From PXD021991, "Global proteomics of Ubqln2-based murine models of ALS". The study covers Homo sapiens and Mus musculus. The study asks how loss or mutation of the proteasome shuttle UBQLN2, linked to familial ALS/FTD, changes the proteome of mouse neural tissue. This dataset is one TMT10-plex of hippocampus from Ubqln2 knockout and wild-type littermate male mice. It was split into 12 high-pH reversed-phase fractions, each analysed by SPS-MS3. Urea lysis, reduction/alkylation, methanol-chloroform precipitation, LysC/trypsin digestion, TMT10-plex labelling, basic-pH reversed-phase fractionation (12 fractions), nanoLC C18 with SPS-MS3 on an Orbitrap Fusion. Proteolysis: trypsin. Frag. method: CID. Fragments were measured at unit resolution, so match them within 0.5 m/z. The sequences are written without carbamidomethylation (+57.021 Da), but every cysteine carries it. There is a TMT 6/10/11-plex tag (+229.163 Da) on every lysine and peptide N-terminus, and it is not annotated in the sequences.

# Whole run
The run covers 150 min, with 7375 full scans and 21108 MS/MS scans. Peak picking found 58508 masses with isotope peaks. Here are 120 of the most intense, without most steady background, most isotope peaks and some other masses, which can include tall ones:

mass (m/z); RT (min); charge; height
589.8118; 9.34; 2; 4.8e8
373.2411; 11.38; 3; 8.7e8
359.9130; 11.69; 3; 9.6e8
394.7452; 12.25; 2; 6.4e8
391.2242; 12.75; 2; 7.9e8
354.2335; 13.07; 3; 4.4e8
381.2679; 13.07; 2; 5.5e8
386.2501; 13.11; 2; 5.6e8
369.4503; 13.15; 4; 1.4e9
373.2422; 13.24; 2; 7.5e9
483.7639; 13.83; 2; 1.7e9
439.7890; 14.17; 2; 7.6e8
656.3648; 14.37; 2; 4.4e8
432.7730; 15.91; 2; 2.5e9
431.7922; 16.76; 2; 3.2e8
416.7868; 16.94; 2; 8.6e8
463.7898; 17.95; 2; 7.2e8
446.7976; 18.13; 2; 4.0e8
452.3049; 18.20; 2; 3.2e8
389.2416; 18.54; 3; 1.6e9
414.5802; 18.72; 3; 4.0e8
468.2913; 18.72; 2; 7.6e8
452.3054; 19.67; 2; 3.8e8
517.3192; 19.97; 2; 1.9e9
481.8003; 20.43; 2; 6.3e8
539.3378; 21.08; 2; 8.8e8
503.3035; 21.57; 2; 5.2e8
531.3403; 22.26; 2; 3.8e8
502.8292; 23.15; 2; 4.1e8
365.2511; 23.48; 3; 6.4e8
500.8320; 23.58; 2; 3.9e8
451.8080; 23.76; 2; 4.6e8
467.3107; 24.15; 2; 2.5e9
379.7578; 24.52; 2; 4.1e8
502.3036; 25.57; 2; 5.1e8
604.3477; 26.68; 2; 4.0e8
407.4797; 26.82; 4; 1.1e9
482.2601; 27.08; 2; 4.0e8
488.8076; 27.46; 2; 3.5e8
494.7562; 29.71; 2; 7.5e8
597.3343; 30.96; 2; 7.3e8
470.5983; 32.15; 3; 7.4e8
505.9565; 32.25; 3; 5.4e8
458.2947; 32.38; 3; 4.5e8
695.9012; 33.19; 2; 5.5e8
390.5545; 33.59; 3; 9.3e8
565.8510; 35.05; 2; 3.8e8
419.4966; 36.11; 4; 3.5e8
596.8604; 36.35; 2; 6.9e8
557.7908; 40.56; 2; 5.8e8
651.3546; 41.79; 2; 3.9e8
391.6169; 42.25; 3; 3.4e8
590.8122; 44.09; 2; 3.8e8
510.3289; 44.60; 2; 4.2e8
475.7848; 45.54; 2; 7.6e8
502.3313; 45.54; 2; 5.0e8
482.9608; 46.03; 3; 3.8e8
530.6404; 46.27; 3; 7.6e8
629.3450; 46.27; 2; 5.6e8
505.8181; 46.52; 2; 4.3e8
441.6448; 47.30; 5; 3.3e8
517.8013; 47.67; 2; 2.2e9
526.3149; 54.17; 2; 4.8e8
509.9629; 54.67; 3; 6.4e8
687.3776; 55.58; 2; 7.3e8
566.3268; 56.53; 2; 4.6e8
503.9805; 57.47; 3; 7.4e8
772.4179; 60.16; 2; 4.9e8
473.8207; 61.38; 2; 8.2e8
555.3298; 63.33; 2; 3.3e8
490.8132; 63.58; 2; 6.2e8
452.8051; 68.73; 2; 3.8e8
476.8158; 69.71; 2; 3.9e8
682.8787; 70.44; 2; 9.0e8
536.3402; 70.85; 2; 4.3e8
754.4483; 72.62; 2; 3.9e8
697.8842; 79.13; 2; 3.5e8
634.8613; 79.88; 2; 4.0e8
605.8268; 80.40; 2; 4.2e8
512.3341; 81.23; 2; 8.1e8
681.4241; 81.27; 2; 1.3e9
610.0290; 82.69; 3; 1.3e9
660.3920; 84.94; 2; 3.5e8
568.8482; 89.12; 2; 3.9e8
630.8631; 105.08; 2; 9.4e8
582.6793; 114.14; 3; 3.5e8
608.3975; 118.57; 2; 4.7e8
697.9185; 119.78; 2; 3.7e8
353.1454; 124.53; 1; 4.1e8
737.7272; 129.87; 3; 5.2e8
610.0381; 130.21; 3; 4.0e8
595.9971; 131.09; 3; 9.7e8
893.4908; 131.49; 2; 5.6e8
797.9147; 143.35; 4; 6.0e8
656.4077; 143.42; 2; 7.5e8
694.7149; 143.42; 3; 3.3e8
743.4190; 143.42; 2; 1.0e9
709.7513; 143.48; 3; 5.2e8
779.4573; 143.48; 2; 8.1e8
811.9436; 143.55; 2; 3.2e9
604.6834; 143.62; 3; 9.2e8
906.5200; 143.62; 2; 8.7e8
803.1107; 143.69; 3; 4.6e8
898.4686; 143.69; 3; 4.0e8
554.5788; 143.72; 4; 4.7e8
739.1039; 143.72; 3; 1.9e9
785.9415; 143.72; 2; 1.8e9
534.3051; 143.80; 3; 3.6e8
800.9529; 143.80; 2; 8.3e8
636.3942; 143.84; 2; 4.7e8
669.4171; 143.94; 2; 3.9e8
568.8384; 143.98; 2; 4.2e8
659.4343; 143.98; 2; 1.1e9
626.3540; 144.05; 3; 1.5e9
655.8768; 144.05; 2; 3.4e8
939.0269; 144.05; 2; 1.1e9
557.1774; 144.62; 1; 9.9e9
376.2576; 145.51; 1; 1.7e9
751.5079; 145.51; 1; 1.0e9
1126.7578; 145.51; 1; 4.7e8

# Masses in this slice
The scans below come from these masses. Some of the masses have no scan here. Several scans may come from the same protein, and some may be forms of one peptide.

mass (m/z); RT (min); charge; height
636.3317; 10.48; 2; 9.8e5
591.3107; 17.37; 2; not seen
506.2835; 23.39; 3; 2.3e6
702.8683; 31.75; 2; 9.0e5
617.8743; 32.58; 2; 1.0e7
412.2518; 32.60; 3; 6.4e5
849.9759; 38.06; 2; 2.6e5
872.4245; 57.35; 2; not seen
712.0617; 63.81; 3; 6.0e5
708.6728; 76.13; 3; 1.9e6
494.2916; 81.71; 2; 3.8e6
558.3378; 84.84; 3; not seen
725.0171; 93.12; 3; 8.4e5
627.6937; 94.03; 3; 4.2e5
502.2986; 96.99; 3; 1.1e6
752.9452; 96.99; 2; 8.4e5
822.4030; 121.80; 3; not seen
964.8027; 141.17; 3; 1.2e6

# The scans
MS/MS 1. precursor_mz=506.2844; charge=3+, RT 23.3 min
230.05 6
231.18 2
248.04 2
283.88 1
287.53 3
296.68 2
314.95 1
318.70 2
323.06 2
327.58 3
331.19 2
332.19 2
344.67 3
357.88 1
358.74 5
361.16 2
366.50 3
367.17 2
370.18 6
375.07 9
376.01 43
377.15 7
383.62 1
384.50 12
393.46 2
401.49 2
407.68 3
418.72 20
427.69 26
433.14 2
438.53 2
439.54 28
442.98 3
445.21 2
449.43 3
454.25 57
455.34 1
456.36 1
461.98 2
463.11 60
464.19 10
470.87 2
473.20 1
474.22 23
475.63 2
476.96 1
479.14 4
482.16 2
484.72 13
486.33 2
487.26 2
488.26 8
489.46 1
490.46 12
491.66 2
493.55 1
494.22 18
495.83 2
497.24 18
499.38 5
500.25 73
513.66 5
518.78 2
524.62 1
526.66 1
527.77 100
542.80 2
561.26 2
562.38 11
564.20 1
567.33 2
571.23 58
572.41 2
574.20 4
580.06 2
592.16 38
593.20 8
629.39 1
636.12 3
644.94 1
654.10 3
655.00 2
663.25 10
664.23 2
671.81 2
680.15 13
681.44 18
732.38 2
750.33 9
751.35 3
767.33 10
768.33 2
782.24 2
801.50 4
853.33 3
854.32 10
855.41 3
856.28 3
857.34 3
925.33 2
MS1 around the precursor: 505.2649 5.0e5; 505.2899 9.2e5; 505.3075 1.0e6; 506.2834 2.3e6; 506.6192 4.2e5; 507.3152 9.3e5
Marked peaks: 592.16 y3 +ESK, 663.25 y4 +A, 750.33 y5 +S, 475.63 y7(2+) +SI, 327.58 b4(2+), 767.33 b5 +I, 384.50 b5(2+), 854.32 b6 +S, 427.69 b6(2+), 925.33 b7 +A, 527.77 b8(2+) +E, 571.23 b9(2+) +S, 574.20 y3-18, 418.72 b6-18(2+), 454.25 b7-18(2+), 562.38 b9-18(2+), 376.01 y1 or y5(2+), 463.11 y2 or b7(2+), 500.25 parent-18(3+), 593.20 y3 13C, 664.23 y4 13C, 751.35 y5 13C, 768.33 b5 13C, 855.41 b6 13C
Match: HAESISAESK
Confidence: 99%
Protein: SLIT-ROBO Rho GTPase-activating protein 3 (Srgap3, Q812A2) (or a close relative)

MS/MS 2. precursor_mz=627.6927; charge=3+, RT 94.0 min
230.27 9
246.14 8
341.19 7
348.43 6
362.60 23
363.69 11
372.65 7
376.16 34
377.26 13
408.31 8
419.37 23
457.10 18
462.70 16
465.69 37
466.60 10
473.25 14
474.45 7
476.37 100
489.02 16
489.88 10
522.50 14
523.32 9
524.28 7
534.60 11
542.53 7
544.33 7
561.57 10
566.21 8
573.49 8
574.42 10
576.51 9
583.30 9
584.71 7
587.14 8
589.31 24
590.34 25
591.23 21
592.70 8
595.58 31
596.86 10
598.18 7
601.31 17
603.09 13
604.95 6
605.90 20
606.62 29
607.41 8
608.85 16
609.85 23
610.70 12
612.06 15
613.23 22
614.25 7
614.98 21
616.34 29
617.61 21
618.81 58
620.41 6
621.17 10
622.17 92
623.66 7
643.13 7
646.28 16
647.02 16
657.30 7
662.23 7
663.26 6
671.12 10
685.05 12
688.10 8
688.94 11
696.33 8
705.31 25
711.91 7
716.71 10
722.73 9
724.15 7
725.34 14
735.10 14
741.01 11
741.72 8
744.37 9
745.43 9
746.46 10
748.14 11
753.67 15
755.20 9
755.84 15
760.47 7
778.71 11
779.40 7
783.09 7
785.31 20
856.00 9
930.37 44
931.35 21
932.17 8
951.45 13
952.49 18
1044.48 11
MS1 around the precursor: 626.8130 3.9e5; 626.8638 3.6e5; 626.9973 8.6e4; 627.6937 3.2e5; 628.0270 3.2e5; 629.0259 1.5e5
Marked peaks: 376.16 y1 +K, 590.34 y3 +TL, 705.31 y4 +D, 930.37 y6 +PQ, 465.69 y6(2+), 1044.48 y7 +N, 587.14 b3 +YPP, 724.15 b4 +H, 362.60 b4(2+), 419.37 b5(2+) +L, 951.45 b6 +N, 476.37 b6(2+), 646.28 b9(2+) +PQD, 696.33 y10(2+) or a4, 377.26 y1 13C, 931.35 y6 13C
Match: YPPHLNPQDTLK
Confidence: 85%
Also possible: anything else, probability 15%
Protein: Nuclear factor 1 B-type (Nfib, P97863)

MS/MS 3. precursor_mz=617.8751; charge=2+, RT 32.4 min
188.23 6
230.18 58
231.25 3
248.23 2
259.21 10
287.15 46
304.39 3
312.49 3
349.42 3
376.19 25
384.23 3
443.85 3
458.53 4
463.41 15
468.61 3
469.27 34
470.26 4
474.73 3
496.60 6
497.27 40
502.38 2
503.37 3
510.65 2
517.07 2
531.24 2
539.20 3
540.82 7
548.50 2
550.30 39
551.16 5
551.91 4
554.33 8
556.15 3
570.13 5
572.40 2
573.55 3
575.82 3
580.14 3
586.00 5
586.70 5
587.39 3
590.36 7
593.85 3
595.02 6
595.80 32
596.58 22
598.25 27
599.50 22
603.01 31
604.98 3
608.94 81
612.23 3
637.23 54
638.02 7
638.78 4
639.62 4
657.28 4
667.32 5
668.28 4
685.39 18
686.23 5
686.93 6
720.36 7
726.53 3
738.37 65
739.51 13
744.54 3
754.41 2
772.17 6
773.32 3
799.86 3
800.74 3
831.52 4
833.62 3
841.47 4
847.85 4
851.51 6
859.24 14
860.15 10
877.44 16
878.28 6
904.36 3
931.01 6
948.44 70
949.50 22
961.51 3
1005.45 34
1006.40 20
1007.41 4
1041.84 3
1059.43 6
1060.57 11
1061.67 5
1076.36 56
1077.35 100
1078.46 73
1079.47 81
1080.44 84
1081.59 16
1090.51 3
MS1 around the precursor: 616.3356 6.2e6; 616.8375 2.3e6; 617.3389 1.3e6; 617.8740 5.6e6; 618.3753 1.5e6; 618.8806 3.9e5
Marked peaks: 376.19 y1 +K, 463.41 y2 +S, 550.30 y3 +S, 637.23 y4 +S, 738.37 y5 +T, 851.51 y6 +I, 948.44 y7 +P, 287.15 b1 +G, 384.23 b2 +P, 497.27 b3 +I, 598.25 b4 +T, 685.39 b5 +S, 720.36 y5-18, 667.32 b5-18, 754.41 b6-18, 841.47 b7-18, 259.21 a1, 469.27 a3, 608.94 parent-18(2+), 551.16 y3 13C, 686.23 b5 13C, 739.51 y5 13C, 949.50 y7 13C
Match: GPITSSSK
Confidence: 99%
Protein: Sickle tail protein (Skt, A2AQ25)

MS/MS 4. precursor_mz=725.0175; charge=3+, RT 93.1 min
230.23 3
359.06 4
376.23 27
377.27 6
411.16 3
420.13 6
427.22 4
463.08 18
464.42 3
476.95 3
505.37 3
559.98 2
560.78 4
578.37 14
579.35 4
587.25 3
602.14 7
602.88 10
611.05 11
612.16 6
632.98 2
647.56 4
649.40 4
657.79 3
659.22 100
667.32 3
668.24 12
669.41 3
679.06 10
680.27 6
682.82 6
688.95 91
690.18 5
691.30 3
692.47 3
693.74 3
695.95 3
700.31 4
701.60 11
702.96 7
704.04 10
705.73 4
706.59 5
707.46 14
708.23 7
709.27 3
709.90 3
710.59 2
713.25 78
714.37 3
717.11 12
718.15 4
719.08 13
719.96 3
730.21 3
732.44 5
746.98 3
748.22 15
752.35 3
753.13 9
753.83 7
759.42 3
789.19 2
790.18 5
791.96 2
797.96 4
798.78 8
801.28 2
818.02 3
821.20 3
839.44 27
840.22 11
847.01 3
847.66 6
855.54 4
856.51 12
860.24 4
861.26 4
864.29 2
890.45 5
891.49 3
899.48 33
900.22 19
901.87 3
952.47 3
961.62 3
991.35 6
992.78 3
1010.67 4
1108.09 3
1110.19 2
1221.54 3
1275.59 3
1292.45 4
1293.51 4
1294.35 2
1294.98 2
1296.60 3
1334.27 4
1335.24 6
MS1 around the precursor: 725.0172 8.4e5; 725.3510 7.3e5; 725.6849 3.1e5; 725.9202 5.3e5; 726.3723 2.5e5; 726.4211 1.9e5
Marked peaks: 376.23 y1 +K, 463.08 y2 +S, 578.37 y3 +D, 679.06 y4 +T, 839.44 y5 +C, 952.47 y6 +L, 860.24 b7, 991.35 b8 +M, 1221.54 b10 +ET, 611.05 b10(2+), 668.24 b11(2+) +L, 748.22 b12(2+) +C, 899.48 b15(2+) +TDS, 659.22 b11-18(2+), 719.08 parent-18(3+), 377.27 y1 13C, 579.35 y3 13C
Match: GAGCDVAMETLCTDSK
Confidence: 99%
Protein: Teneurin-3 (Tenm3, Q9WTS6)

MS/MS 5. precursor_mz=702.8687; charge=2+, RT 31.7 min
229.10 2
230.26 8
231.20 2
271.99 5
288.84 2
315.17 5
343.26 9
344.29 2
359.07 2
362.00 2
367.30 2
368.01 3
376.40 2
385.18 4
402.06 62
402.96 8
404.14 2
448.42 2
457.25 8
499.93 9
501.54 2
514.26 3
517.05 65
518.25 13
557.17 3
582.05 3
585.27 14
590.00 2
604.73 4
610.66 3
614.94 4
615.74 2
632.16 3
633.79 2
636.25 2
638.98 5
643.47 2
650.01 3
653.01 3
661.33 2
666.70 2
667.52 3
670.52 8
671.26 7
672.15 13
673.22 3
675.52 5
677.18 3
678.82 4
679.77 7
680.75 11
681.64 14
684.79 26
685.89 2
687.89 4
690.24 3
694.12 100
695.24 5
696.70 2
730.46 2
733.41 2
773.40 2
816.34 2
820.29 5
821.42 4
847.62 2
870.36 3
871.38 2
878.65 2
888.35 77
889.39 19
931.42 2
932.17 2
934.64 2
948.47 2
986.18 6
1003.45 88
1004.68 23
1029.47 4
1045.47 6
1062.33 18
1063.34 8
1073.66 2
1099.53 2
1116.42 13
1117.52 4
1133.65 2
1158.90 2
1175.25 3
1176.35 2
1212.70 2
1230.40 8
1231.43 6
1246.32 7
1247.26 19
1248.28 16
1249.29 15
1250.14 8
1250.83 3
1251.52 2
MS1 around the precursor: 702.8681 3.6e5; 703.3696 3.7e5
Marked peaks: 402.06 y3 +INR, 517.05 y4 +D, 632.16 y5 +D, 820.29 y7 +ST, 1062.33 y9 +NQ, 343.26 b1 +L, 457.25 b2 +N, 585.27 b3 +Q, 672.15 b4 +S, 888.35 b6 +TD, 1003.45 b7 +D, 1116.42 b8 +I, 1230.40 b9 +N, 271.99 y2-17, 385.18 y3-17, 870.36 b6-18, 1099.53 b8-17, 315.17 a1, 557.17 a3, 694.12 parent-18(2+), 402.96 y3 13C, 673.22 b4 13C, 889.39 b6 13C, 1063.34 y9 13C, 1117.52 b8 13C, 1231.43 b9 13C
Match: LNQSTDDINR
Confidence: 99%
Protein: SH3 domain-binding protein 5 (Sh3bp5, Q9Z131)

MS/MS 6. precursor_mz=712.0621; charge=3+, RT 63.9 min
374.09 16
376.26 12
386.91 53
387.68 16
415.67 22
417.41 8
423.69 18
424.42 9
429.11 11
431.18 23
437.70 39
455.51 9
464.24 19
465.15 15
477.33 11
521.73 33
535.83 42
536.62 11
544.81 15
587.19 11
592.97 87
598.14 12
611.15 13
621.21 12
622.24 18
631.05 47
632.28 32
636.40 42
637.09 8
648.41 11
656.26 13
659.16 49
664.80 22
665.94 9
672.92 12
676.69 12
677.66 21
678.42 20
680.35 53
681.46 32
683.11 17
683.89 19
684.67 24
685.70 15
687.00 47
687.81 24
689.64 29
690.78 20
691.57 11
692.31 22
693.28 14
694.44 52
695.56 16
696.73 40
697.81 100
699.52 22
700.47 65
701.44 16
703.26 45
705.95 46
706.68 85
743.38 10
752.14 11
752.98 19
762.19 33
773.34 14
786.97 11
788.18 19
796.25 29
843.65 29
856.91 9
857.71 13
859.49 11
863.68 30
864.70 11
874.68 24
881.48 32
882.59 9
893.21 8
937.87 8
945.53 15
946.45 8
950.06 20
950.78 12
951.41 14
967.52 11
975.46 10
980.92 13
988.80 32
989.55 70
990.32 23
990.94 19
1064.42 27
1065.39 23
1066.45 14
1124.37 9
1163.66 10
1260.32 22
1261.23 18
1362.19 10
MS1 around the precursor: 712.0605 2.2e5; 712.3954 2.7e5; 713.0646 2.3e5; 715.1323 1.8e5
Marked peaks: 374.09 y3 +QAR, 431.18 y4 +G, 762.19 y7 +MSI, 1064.42 y10 +NST, 587.19 b1 +K, 773.34 b3 +GE, 437.70 b4(2+) +T, 535.83 b6(2+) +PV, 592.97 b7(2+) +N, 636.40 b8(2+) +S, 687.00 b9(2+) +T, 881.48 b13(2+), 631.05 y6 or y12(2+), 705.95 parent-18(3+)
Match: KGETPVNSTMSIGQAR
Confidence: 99%
Protein: Guanine nucleotide-binding protein G(I)/G(S)/G(O) subunit gamma-3 (Gng3, P63216)

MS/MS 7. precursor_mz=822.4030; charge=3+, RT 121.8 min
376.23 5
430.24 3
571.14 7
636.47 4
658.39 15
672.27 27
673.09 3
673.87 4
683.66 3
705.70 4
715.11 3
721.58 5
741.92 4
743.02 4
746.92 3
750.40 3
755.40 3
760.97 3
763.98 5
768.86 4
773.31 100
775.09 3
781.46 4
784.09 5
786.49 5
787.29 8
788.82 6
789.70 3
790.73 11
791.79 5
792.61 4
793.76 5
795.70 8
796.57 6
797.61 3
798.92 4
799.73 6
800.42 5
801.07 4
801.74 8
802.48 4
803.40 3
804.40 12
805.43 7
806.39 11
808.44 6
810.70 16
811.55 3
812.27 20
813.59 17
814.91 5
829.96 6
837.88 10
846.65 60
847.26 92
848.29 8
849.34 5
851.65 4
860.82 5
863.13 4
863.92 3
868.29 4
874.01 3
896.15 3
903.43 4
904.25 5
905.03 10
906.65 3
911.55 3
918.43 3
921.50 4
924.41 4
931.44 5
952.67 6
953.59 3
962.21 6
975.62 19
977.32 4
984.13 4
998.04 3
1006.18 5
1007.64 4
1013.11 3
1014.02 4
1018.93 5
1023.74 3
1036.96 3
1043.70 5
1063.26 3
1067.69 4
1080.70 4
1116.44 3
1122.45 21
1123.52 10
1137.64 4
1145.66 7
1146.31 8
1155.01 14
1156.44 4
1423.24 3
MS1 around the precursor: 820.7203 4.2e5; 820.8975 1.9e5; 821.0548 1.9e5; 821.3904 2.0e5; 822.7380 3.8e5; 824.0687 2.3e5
Marked peaks: 804.40 y7, 1122.45 y10 +FNG, 790.73 y14(2+), 847.26 y15(2+) +L, 430.24 b2 +AE, 658.39 b4 +LD, 773.31 b5 +D, 672.27 b10(2+), 787.29 y7-17, 837.88 y15-18(2+), 975.62 b16(2+) or y9, 805.43 y7 13C, 1123.52 y10 13C
Match: AELDDLRGEDFNGSSNPLMR
Confidence: 99%
Protein: Microtubule cross-linking factor 3 (Mtcl3, Q6NZL0)

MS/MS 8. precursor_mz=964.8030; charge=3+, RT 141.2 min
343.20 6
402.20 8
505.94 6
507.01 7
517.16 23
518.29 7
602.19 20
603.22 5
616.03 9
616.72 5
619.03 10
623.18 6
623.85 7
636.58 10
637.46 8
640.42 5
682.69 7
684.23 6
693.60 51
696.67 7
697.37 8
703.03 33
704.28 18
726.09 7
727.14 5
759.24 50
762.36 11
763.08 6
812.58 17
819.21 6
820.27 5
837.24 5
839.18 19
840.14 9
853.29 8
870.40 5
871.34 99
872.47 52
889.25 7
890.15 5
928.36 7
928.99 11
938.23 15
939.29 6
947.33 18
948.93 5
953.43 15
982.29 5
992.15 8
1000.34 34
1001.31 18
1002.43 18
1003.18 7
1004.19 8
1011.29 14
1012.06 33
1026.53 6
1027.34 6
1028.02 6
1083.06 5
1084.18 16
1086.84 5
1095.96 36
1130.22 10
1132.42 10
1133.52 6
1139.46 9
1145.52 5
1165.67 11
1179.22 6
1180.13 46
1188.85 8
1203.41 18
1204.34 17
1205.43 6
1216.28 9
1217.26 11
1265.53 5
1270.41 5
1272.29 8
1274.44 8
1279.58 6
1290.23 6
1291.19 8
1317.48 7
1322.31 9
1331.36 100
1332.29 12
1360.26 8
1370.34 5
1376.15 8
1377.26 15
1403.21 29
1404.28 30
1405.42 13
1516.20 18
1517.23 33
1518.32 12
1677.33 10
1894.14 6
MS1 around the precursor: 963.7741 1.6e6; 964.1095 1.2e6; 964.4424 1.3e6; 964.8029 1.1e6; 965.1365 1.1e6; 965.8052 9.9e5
Marked peaks: 402.20 y4, 517.16 y5 +D, 703.03 y7 +SV, 871.34 y9 +PA, 1000.34 y10 +E, 343.20 b1 +L, 889.25 b6, 1132.42 b8 +DQ, 1203.41 b9 +A, 602.19 b9(2+), 759.24 b12(2+) +SLL, 839.18 b13(2+) +C, 947.33 b15(2+) +SE, 1011.29 b16(2+) +E, 1095.96 b18(2+) +PA, 1139.46 b19(2+) +S, 1188.85 b20(2+) +V, 1274.44 b22(2+) +DG, 1331.36 b23(2+) +I, 853.29 y9-18, 982.29 y10-18, 1265.53 b22-18(2+), 518.29 y5 13C, 872.47 y9 13C, 890.15 b6 13C, 1001.31 y10 13C, 1133.52 b8 13C, 1204.34 b9 13C
Match: LTGQEMDQASLLCSEEPASVDGIGR
Confidence: 99%
Protein: NHS-like protein 1 (Nhsl1, Q8CAF4)

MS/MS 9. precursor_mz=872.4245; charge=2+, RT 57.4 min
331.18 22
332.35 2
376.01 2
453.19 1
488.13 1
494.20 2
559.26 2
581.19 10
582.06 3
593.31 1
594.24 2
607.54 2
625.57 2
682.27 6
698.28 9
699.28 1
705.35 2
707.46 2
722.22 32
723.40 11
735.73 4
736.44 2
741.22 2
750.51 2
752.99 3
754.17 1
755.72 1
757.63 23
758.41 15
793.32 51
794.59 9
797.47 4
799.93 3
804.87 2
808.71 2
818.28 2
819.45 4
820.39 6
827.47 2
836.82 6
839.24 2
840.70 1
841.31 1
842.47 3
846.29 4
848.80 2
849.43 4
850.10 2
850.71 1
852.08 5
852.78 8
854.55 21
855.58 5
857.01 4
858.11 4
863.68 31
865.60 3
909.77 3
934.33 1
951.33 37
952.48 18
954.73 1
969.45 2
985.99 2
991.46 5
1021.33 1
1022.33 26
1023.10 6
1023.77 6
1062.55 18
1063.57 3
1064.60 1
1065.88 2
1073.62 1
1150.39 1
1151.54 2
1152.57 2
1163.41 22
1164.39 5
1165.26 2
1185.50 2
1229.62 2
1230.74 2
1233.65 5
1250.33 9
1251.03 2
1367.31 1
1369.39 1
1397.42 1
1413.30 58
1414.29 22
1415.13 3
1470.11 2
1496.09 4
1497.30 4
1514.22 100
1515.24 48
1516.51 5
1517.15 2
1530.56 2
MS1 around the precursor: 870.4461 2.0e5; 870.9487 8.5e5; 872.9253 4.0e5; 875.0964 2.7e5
Marked peaks: 331.18 y3 +TPN, 494.20 y4 +Y, 581.19 y5 +S, 682.27 y6 +T, 854.55 y8 +TA, 951.33 y9 +P, 1022.33 y10 +A, 559.26 b3 +NNT, 722.22 b4 +Y, 793.32 b5 +A, 991.46 b7 +PT, 1062.55 b8 +A, 1163.41 b9 +T, 1250.33 b10 +S, 1413.30 b11 +Y, 1233.65 b10-17, 863.68 parent-18(2+), 582.06 y5 13C, 723.40 b4 13C, 855.58 y8 13C, 952.48 y9 13C, 1063.57 b8 13C, 1164.39 b9 13C, 1414.29 b11 13C
Match: NNTYAPTATSYTPN
Confidence: 99%
Protein: Gamma-aminobutyric acid receptor subunit alpha-1 (Gabra1, P62812)

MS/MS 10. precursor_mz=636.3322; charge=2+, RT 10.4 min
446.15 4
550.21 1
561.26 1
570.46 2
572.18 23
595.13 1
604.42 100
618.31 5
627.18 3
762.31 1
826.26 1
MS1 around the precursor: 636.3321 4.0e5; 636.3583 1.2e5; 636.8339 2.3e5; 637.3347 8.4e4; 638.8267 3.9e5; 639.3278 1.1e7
Marked peaks: 550.21 y3 +SSK, 627.18 parent-18(2+)
Match: TDM(ox)ESSK
Confidence: 90%
Protein: Guanylate kinase (Guk1, Q64520)

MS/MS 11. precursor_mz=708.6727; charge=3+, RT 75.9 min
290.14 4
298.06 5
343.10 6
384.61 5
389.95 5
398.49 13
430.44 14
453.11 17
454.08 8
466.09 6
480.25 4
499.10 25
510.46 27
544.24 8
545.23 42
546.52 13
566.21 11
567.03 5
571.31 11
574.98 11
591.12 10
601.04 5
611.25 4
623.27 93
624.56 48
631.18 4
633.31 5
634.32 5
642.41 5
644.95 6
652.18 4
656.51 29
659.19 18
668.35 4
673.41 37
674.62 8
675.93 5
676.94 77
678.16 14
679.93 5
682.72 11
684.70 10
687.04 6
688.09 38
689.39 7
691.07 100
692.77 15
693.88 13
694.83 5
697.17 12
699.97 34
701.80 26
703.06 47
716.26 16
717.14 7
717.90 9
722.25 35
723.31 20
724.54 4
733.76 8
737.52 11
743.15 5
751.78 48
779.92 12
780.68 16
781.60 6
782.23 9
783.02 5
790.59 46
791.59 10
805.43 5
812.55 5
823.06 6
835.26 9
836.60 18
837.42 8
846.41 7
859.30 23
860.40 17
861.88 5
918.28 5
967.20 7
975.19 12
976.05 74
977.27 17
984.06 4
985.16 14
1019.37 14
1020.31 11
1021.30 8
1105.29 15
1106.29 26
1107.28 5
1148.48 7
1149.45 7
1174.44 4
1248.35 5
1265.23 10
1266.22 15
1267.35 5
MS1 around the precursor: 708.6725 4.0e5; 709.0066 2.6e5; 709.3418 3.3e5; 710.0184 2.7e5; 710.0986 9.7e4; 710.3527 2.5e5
Marked peaks: 290.14 y2 +DR, 453.11 y3 +Y, 566.21 y4 +I, 623.27 y5 +G, 722.25 y6 +V, 859.30 y7 +H, 1019.37 y8 +C, 510.46 y8(2+), 1148.48 y9 +E, 574.98 y9(2+), 656.51 y10(2+) +Y, 733.76 y12(2+) +GP, 790.59 y13(2+) +N, 343.10 b1 +I, 545.23 b3 +SD, 659.19 b4 +N, 716.26 b5 +G, 1105.29 b8 +PYE, 633.31 b9(2+) +C, 701.80 b10(2+) +H, 751.78 b11(2+) +V, 779.92 b12(2+) +G, 836.60 b13(2+) +I, 975.19 b15(2+) +YD, 692.77 b10-18(2+), 717.14 b5 13C, 723.31 y6 13C, 1020.31 y8 13C
Match: ISDNGPYECHVGIYDR
Confidence: 99%
Protein: Immunoglobulin superfamily member 21 (Igsf21, Q7TNR6)

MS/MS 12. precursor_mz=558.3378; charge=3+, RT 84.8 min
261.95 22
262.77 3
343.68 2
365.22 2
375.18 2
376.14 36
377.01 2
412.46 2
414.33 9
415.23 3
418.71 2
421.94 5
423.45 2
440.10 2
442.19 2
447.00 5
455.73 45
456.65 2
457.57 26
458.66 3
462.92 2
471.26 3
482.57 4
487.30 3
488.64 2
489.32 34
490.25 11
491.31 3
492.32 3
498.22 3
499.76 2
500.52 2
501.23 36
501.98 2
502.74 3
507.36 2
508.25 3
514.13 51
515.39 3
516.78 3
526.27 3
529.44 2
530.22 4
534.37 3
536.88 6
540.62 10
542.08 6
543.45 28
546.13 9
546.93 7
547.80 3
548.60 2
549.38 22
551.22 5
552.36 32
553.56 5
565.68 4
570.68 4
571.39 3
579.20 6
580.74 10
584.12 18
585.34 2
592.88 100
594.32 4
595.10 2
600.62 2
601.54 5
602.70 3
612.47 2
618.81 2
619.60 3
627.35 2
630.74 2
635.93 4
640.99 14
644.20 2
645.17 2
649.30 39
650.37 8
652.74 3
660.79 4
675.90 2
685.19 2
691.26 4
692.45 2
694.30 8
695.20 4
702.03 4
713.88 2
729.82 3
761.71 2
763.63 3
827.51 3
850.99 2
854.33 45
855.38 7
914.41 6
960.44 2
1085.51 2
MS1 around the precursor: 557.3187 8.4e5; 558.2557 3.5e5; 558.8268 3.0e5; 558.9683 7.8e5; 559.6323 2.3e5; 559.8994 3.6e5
Marked peaks: 376.14 y1 +K, 489.32 y2 +I, 827.51 b7, 914.41 b8 +S, 457.57 b8(2+), 1085.51 b10 +NG, 543.45 b10(2+), 592.88 b11(2+) +V, 649.30 b12(2+) +I, 549.38 y9-18(2+), 584.12 b11-18(2+), 414.33 b7(2+) or b2, 552.36 parent-18(3+), 377.01 y1 13C, 490.25 y2 13C
Match: SPGSVAVSNGVIK
Confidence: 65%
Also possible: anything else, probability 35%
Protein: SEC23-interacting protein (Sec23ip, Q6NZC7), if the peptide is right

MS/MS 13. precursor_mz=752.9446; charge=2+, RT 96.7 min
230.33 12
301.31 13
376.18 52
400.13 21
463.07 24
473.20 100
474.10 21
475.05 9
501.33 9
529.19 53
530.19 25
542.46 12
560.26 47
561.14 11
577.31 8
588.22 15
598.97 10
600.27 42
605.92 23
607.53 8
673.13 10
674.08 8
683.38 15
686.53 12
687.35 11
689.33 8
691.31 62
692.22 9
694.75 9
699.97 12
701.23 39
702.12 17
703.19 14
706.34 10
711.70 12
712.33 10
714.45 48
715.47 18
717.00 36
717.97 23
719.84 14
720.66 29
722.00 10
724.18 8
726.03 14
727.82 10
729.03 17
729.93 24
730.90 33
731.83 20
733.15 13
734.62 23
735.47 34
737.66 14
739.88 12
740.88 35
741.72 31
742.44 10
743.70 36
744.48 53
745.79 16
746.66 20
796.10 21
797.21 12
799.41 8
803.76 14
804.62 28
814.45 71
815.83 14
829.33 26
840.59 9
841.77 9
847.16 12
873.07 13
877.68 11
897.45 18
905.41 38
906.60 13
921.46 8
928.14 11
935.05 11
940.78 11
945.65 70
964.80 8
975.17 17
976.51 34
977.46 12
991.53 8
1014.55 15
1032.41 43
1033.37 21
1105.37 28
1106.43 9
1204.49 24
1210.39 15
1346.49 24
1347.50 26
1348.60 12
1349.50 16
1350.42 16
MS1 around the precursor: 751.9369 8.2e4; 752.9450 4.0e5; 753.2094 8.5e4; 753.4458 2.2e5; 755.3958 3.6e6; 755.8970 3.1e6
Marked peaks: 376.18 y1 +K, 473.20 y2 +P, 560.26 y3 +S, 691.31 y4 +M, 905.41 y6 +TL, 976.51 y7 +A, 1204.49 y9 +VE, 400.13 b2 +AV, 529.19 b3 +E, 600.27 b4 +A, 701.23 b5 +T, 814.45 b6 +L, 1032.41 b8 +MS, 683.38 b5-18, 1014.55 b8-18, 501.33 a3, 743.70 parent-18(2+), 474.10 y2 13C, 530.19 b3 13C, 561.14 y3 13C, 692.22 y4 13C, 702.12 b5 13C, 906.60 y6 13C, 977.46 y7 13C, 1033.37 b8 13C
Match: AVEATLMSPK
Confidence: 99%
Protein: Teneurin-3 (Tenm3, Q9WTS6)

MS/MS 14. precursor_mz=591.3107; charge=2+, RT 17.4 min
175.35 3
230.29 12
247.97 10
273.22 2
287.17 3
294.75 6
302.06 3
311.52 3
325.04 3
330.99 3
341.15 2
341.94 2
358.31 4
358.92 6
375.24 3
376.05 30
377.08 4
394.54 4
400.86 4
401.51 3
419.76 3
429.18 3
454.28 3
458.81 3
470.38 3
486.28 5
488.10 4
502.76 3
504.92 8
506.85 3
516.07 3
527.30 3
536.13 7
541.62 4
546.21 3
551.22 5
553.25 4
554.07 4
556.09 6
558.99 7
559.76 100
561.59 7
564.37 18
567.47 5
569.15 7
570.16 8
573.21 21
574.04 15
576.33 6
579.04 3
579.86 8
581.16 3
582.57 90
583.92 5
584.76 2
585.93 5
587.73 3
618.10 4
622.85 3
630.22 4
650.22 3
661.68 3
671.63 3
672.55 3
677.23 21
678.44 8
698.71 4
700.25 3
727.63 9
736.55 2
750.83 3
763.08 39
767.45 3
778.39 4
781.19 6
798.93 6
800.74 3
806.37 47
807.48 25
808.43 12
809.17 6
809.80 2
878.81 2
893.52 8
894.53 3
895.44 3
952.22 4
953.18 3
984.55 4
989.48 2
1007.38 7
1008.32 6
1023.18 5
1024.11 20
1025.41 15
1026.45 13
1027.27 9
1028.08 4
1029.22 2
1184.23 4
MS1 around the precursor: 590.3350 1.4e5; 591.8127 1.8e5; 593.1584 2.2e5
Marked peaks: 376.05 y3 +SNR, 504.92 y4 +E, 895.44 y7 +NYI, 287.17 b1 +G, 564.37 b3 +NY, 677.23 b4 +I, 806.37 b5 +E, 893.52 b6 +S, 1007.38 b7 +N, 488.10 y4-17, 546.21 b3-18, 989.48 b7-18, 536.13 a3, 582.57 parent-18(2+), 377.08 y3 13C, 807.48 b5 13C, 894.53 b6 13C
Match: GNYIESNR
Confidence: 99%
Protein: Endosome/lysosome-associated apoptosis and autophagy regulator family member 2 (Elapor2, Q3UZV7)

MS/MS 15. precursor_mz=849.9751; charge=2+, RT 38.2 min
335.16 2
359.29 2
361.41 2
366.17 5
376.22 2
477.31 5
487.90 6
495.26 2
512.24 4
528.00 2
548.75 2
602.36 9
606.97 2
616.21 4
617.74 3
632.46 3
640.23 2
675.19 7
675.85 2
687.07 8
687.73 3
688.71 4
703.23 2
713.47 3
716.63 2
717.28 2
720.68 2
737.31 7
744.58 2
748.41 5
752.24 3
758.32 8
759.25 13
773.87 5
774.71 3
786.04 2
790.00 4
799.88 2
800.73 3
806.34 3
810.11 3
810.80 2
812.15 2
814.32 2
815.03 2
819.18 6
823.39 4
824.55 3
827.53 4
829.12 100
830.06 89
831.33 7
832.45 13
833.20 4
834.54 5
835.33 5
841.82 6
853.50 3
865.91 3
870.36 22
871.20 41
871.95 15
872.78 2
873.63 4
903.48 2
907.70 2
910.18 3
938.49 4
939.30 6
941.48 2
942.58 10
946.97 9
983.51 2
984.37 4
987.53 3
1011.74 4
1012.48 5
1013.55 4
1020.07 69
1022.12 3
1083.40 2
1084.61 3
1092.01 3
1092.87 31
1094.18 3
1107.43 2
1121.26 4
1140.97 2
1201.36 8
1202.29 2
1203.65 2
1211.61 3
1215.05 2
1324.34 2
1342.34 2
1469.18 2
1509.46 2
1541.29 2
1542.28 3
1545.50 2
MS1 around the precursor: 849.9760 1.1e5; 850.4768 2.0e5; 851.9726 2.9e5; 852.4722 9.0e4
Marked peaks: 376.22 y1 +K, 477.31 y2 +T, 870.36 y7, 941.48 y8 +A, 1012.48 y9 +A, 1083.40 y10 +A, 1211.61 y11 +Q, 616.21 b3 +Q(deam)EQ, 687.07 b4 +A, 758.32 b5 +A, 829.12 b6 +A, 602.36 y4-17, 1013.55 y9 13C
Match: Q(deam)EQAAAPGPAATK
Confidence: 95%
Protein: Cell cycle exit and neuronal differentiation protein 1 (Cend1, Q9JKC6)

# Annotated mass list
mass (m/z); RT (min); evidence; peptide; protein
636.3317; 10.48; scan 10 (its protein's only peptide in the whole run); TDM(ox)ESSK; Guk1 (rests on one peptide)
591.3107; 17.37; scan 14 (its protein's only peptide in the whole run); GNYIESNR; Elapor2 (rests on one peptide)
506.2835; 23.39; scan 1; HAESISAESK; Srgap3 (or a close relative)
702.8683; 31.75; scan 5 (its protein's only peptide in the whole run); LNQSTDDINR; Sh3bp5 (rests on one peptide)
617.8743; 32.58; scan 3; GPITSSSK; Skt
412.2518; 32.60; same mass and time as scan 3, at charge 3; GPITSSSK; Skt
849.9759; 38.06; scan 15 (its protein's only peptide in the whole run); Q(deam)EQAAAPGPAATK; Cend1 (rests on one peptide)
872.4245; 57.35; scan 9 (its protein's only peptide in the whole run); NNTYAPTATSYTPN; Gabra1 (rests on one peptide)
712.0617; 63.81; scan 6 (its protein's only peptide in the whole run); KGETPVNSTMSIGQAR; Gng3 (rests on one peptide)
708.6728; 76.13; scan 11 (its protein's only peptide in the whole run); ISDNGPYECHVGIYDR; Igsf21 (rests on one peptide)
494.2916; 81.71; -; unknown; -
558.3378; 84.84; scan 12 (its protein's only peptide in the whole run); SPGSVAVSNGVIK (uncertain); Sec23ip, if the peptide is right (rests on one peptide)
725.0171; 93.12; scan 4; GAGCDVAMETLCTDSK; Tenm3
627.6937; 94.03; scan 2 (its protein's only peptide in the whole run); YPPHLNPQDTLK; Nfib (rests on one peptide)
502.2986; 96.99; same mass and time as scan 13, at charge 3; AVEATLMSPK; Tenm3
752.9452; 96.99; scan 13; AVEATLMSPK; Tenm3
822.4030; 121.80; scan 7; AELDDLRGEDFNGSSNPLMR; Mtcl3
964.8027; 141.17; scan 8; LTGQEMDQASLLCSEEPASVDGIGR; Nhsl1

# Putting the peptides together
- Scans 4 and 13: 2 peptides of Teneurin-3 (Tenm3, Q9WTS6). These scans cover residues 779-794 and 1294-1303 of its 2715 residues.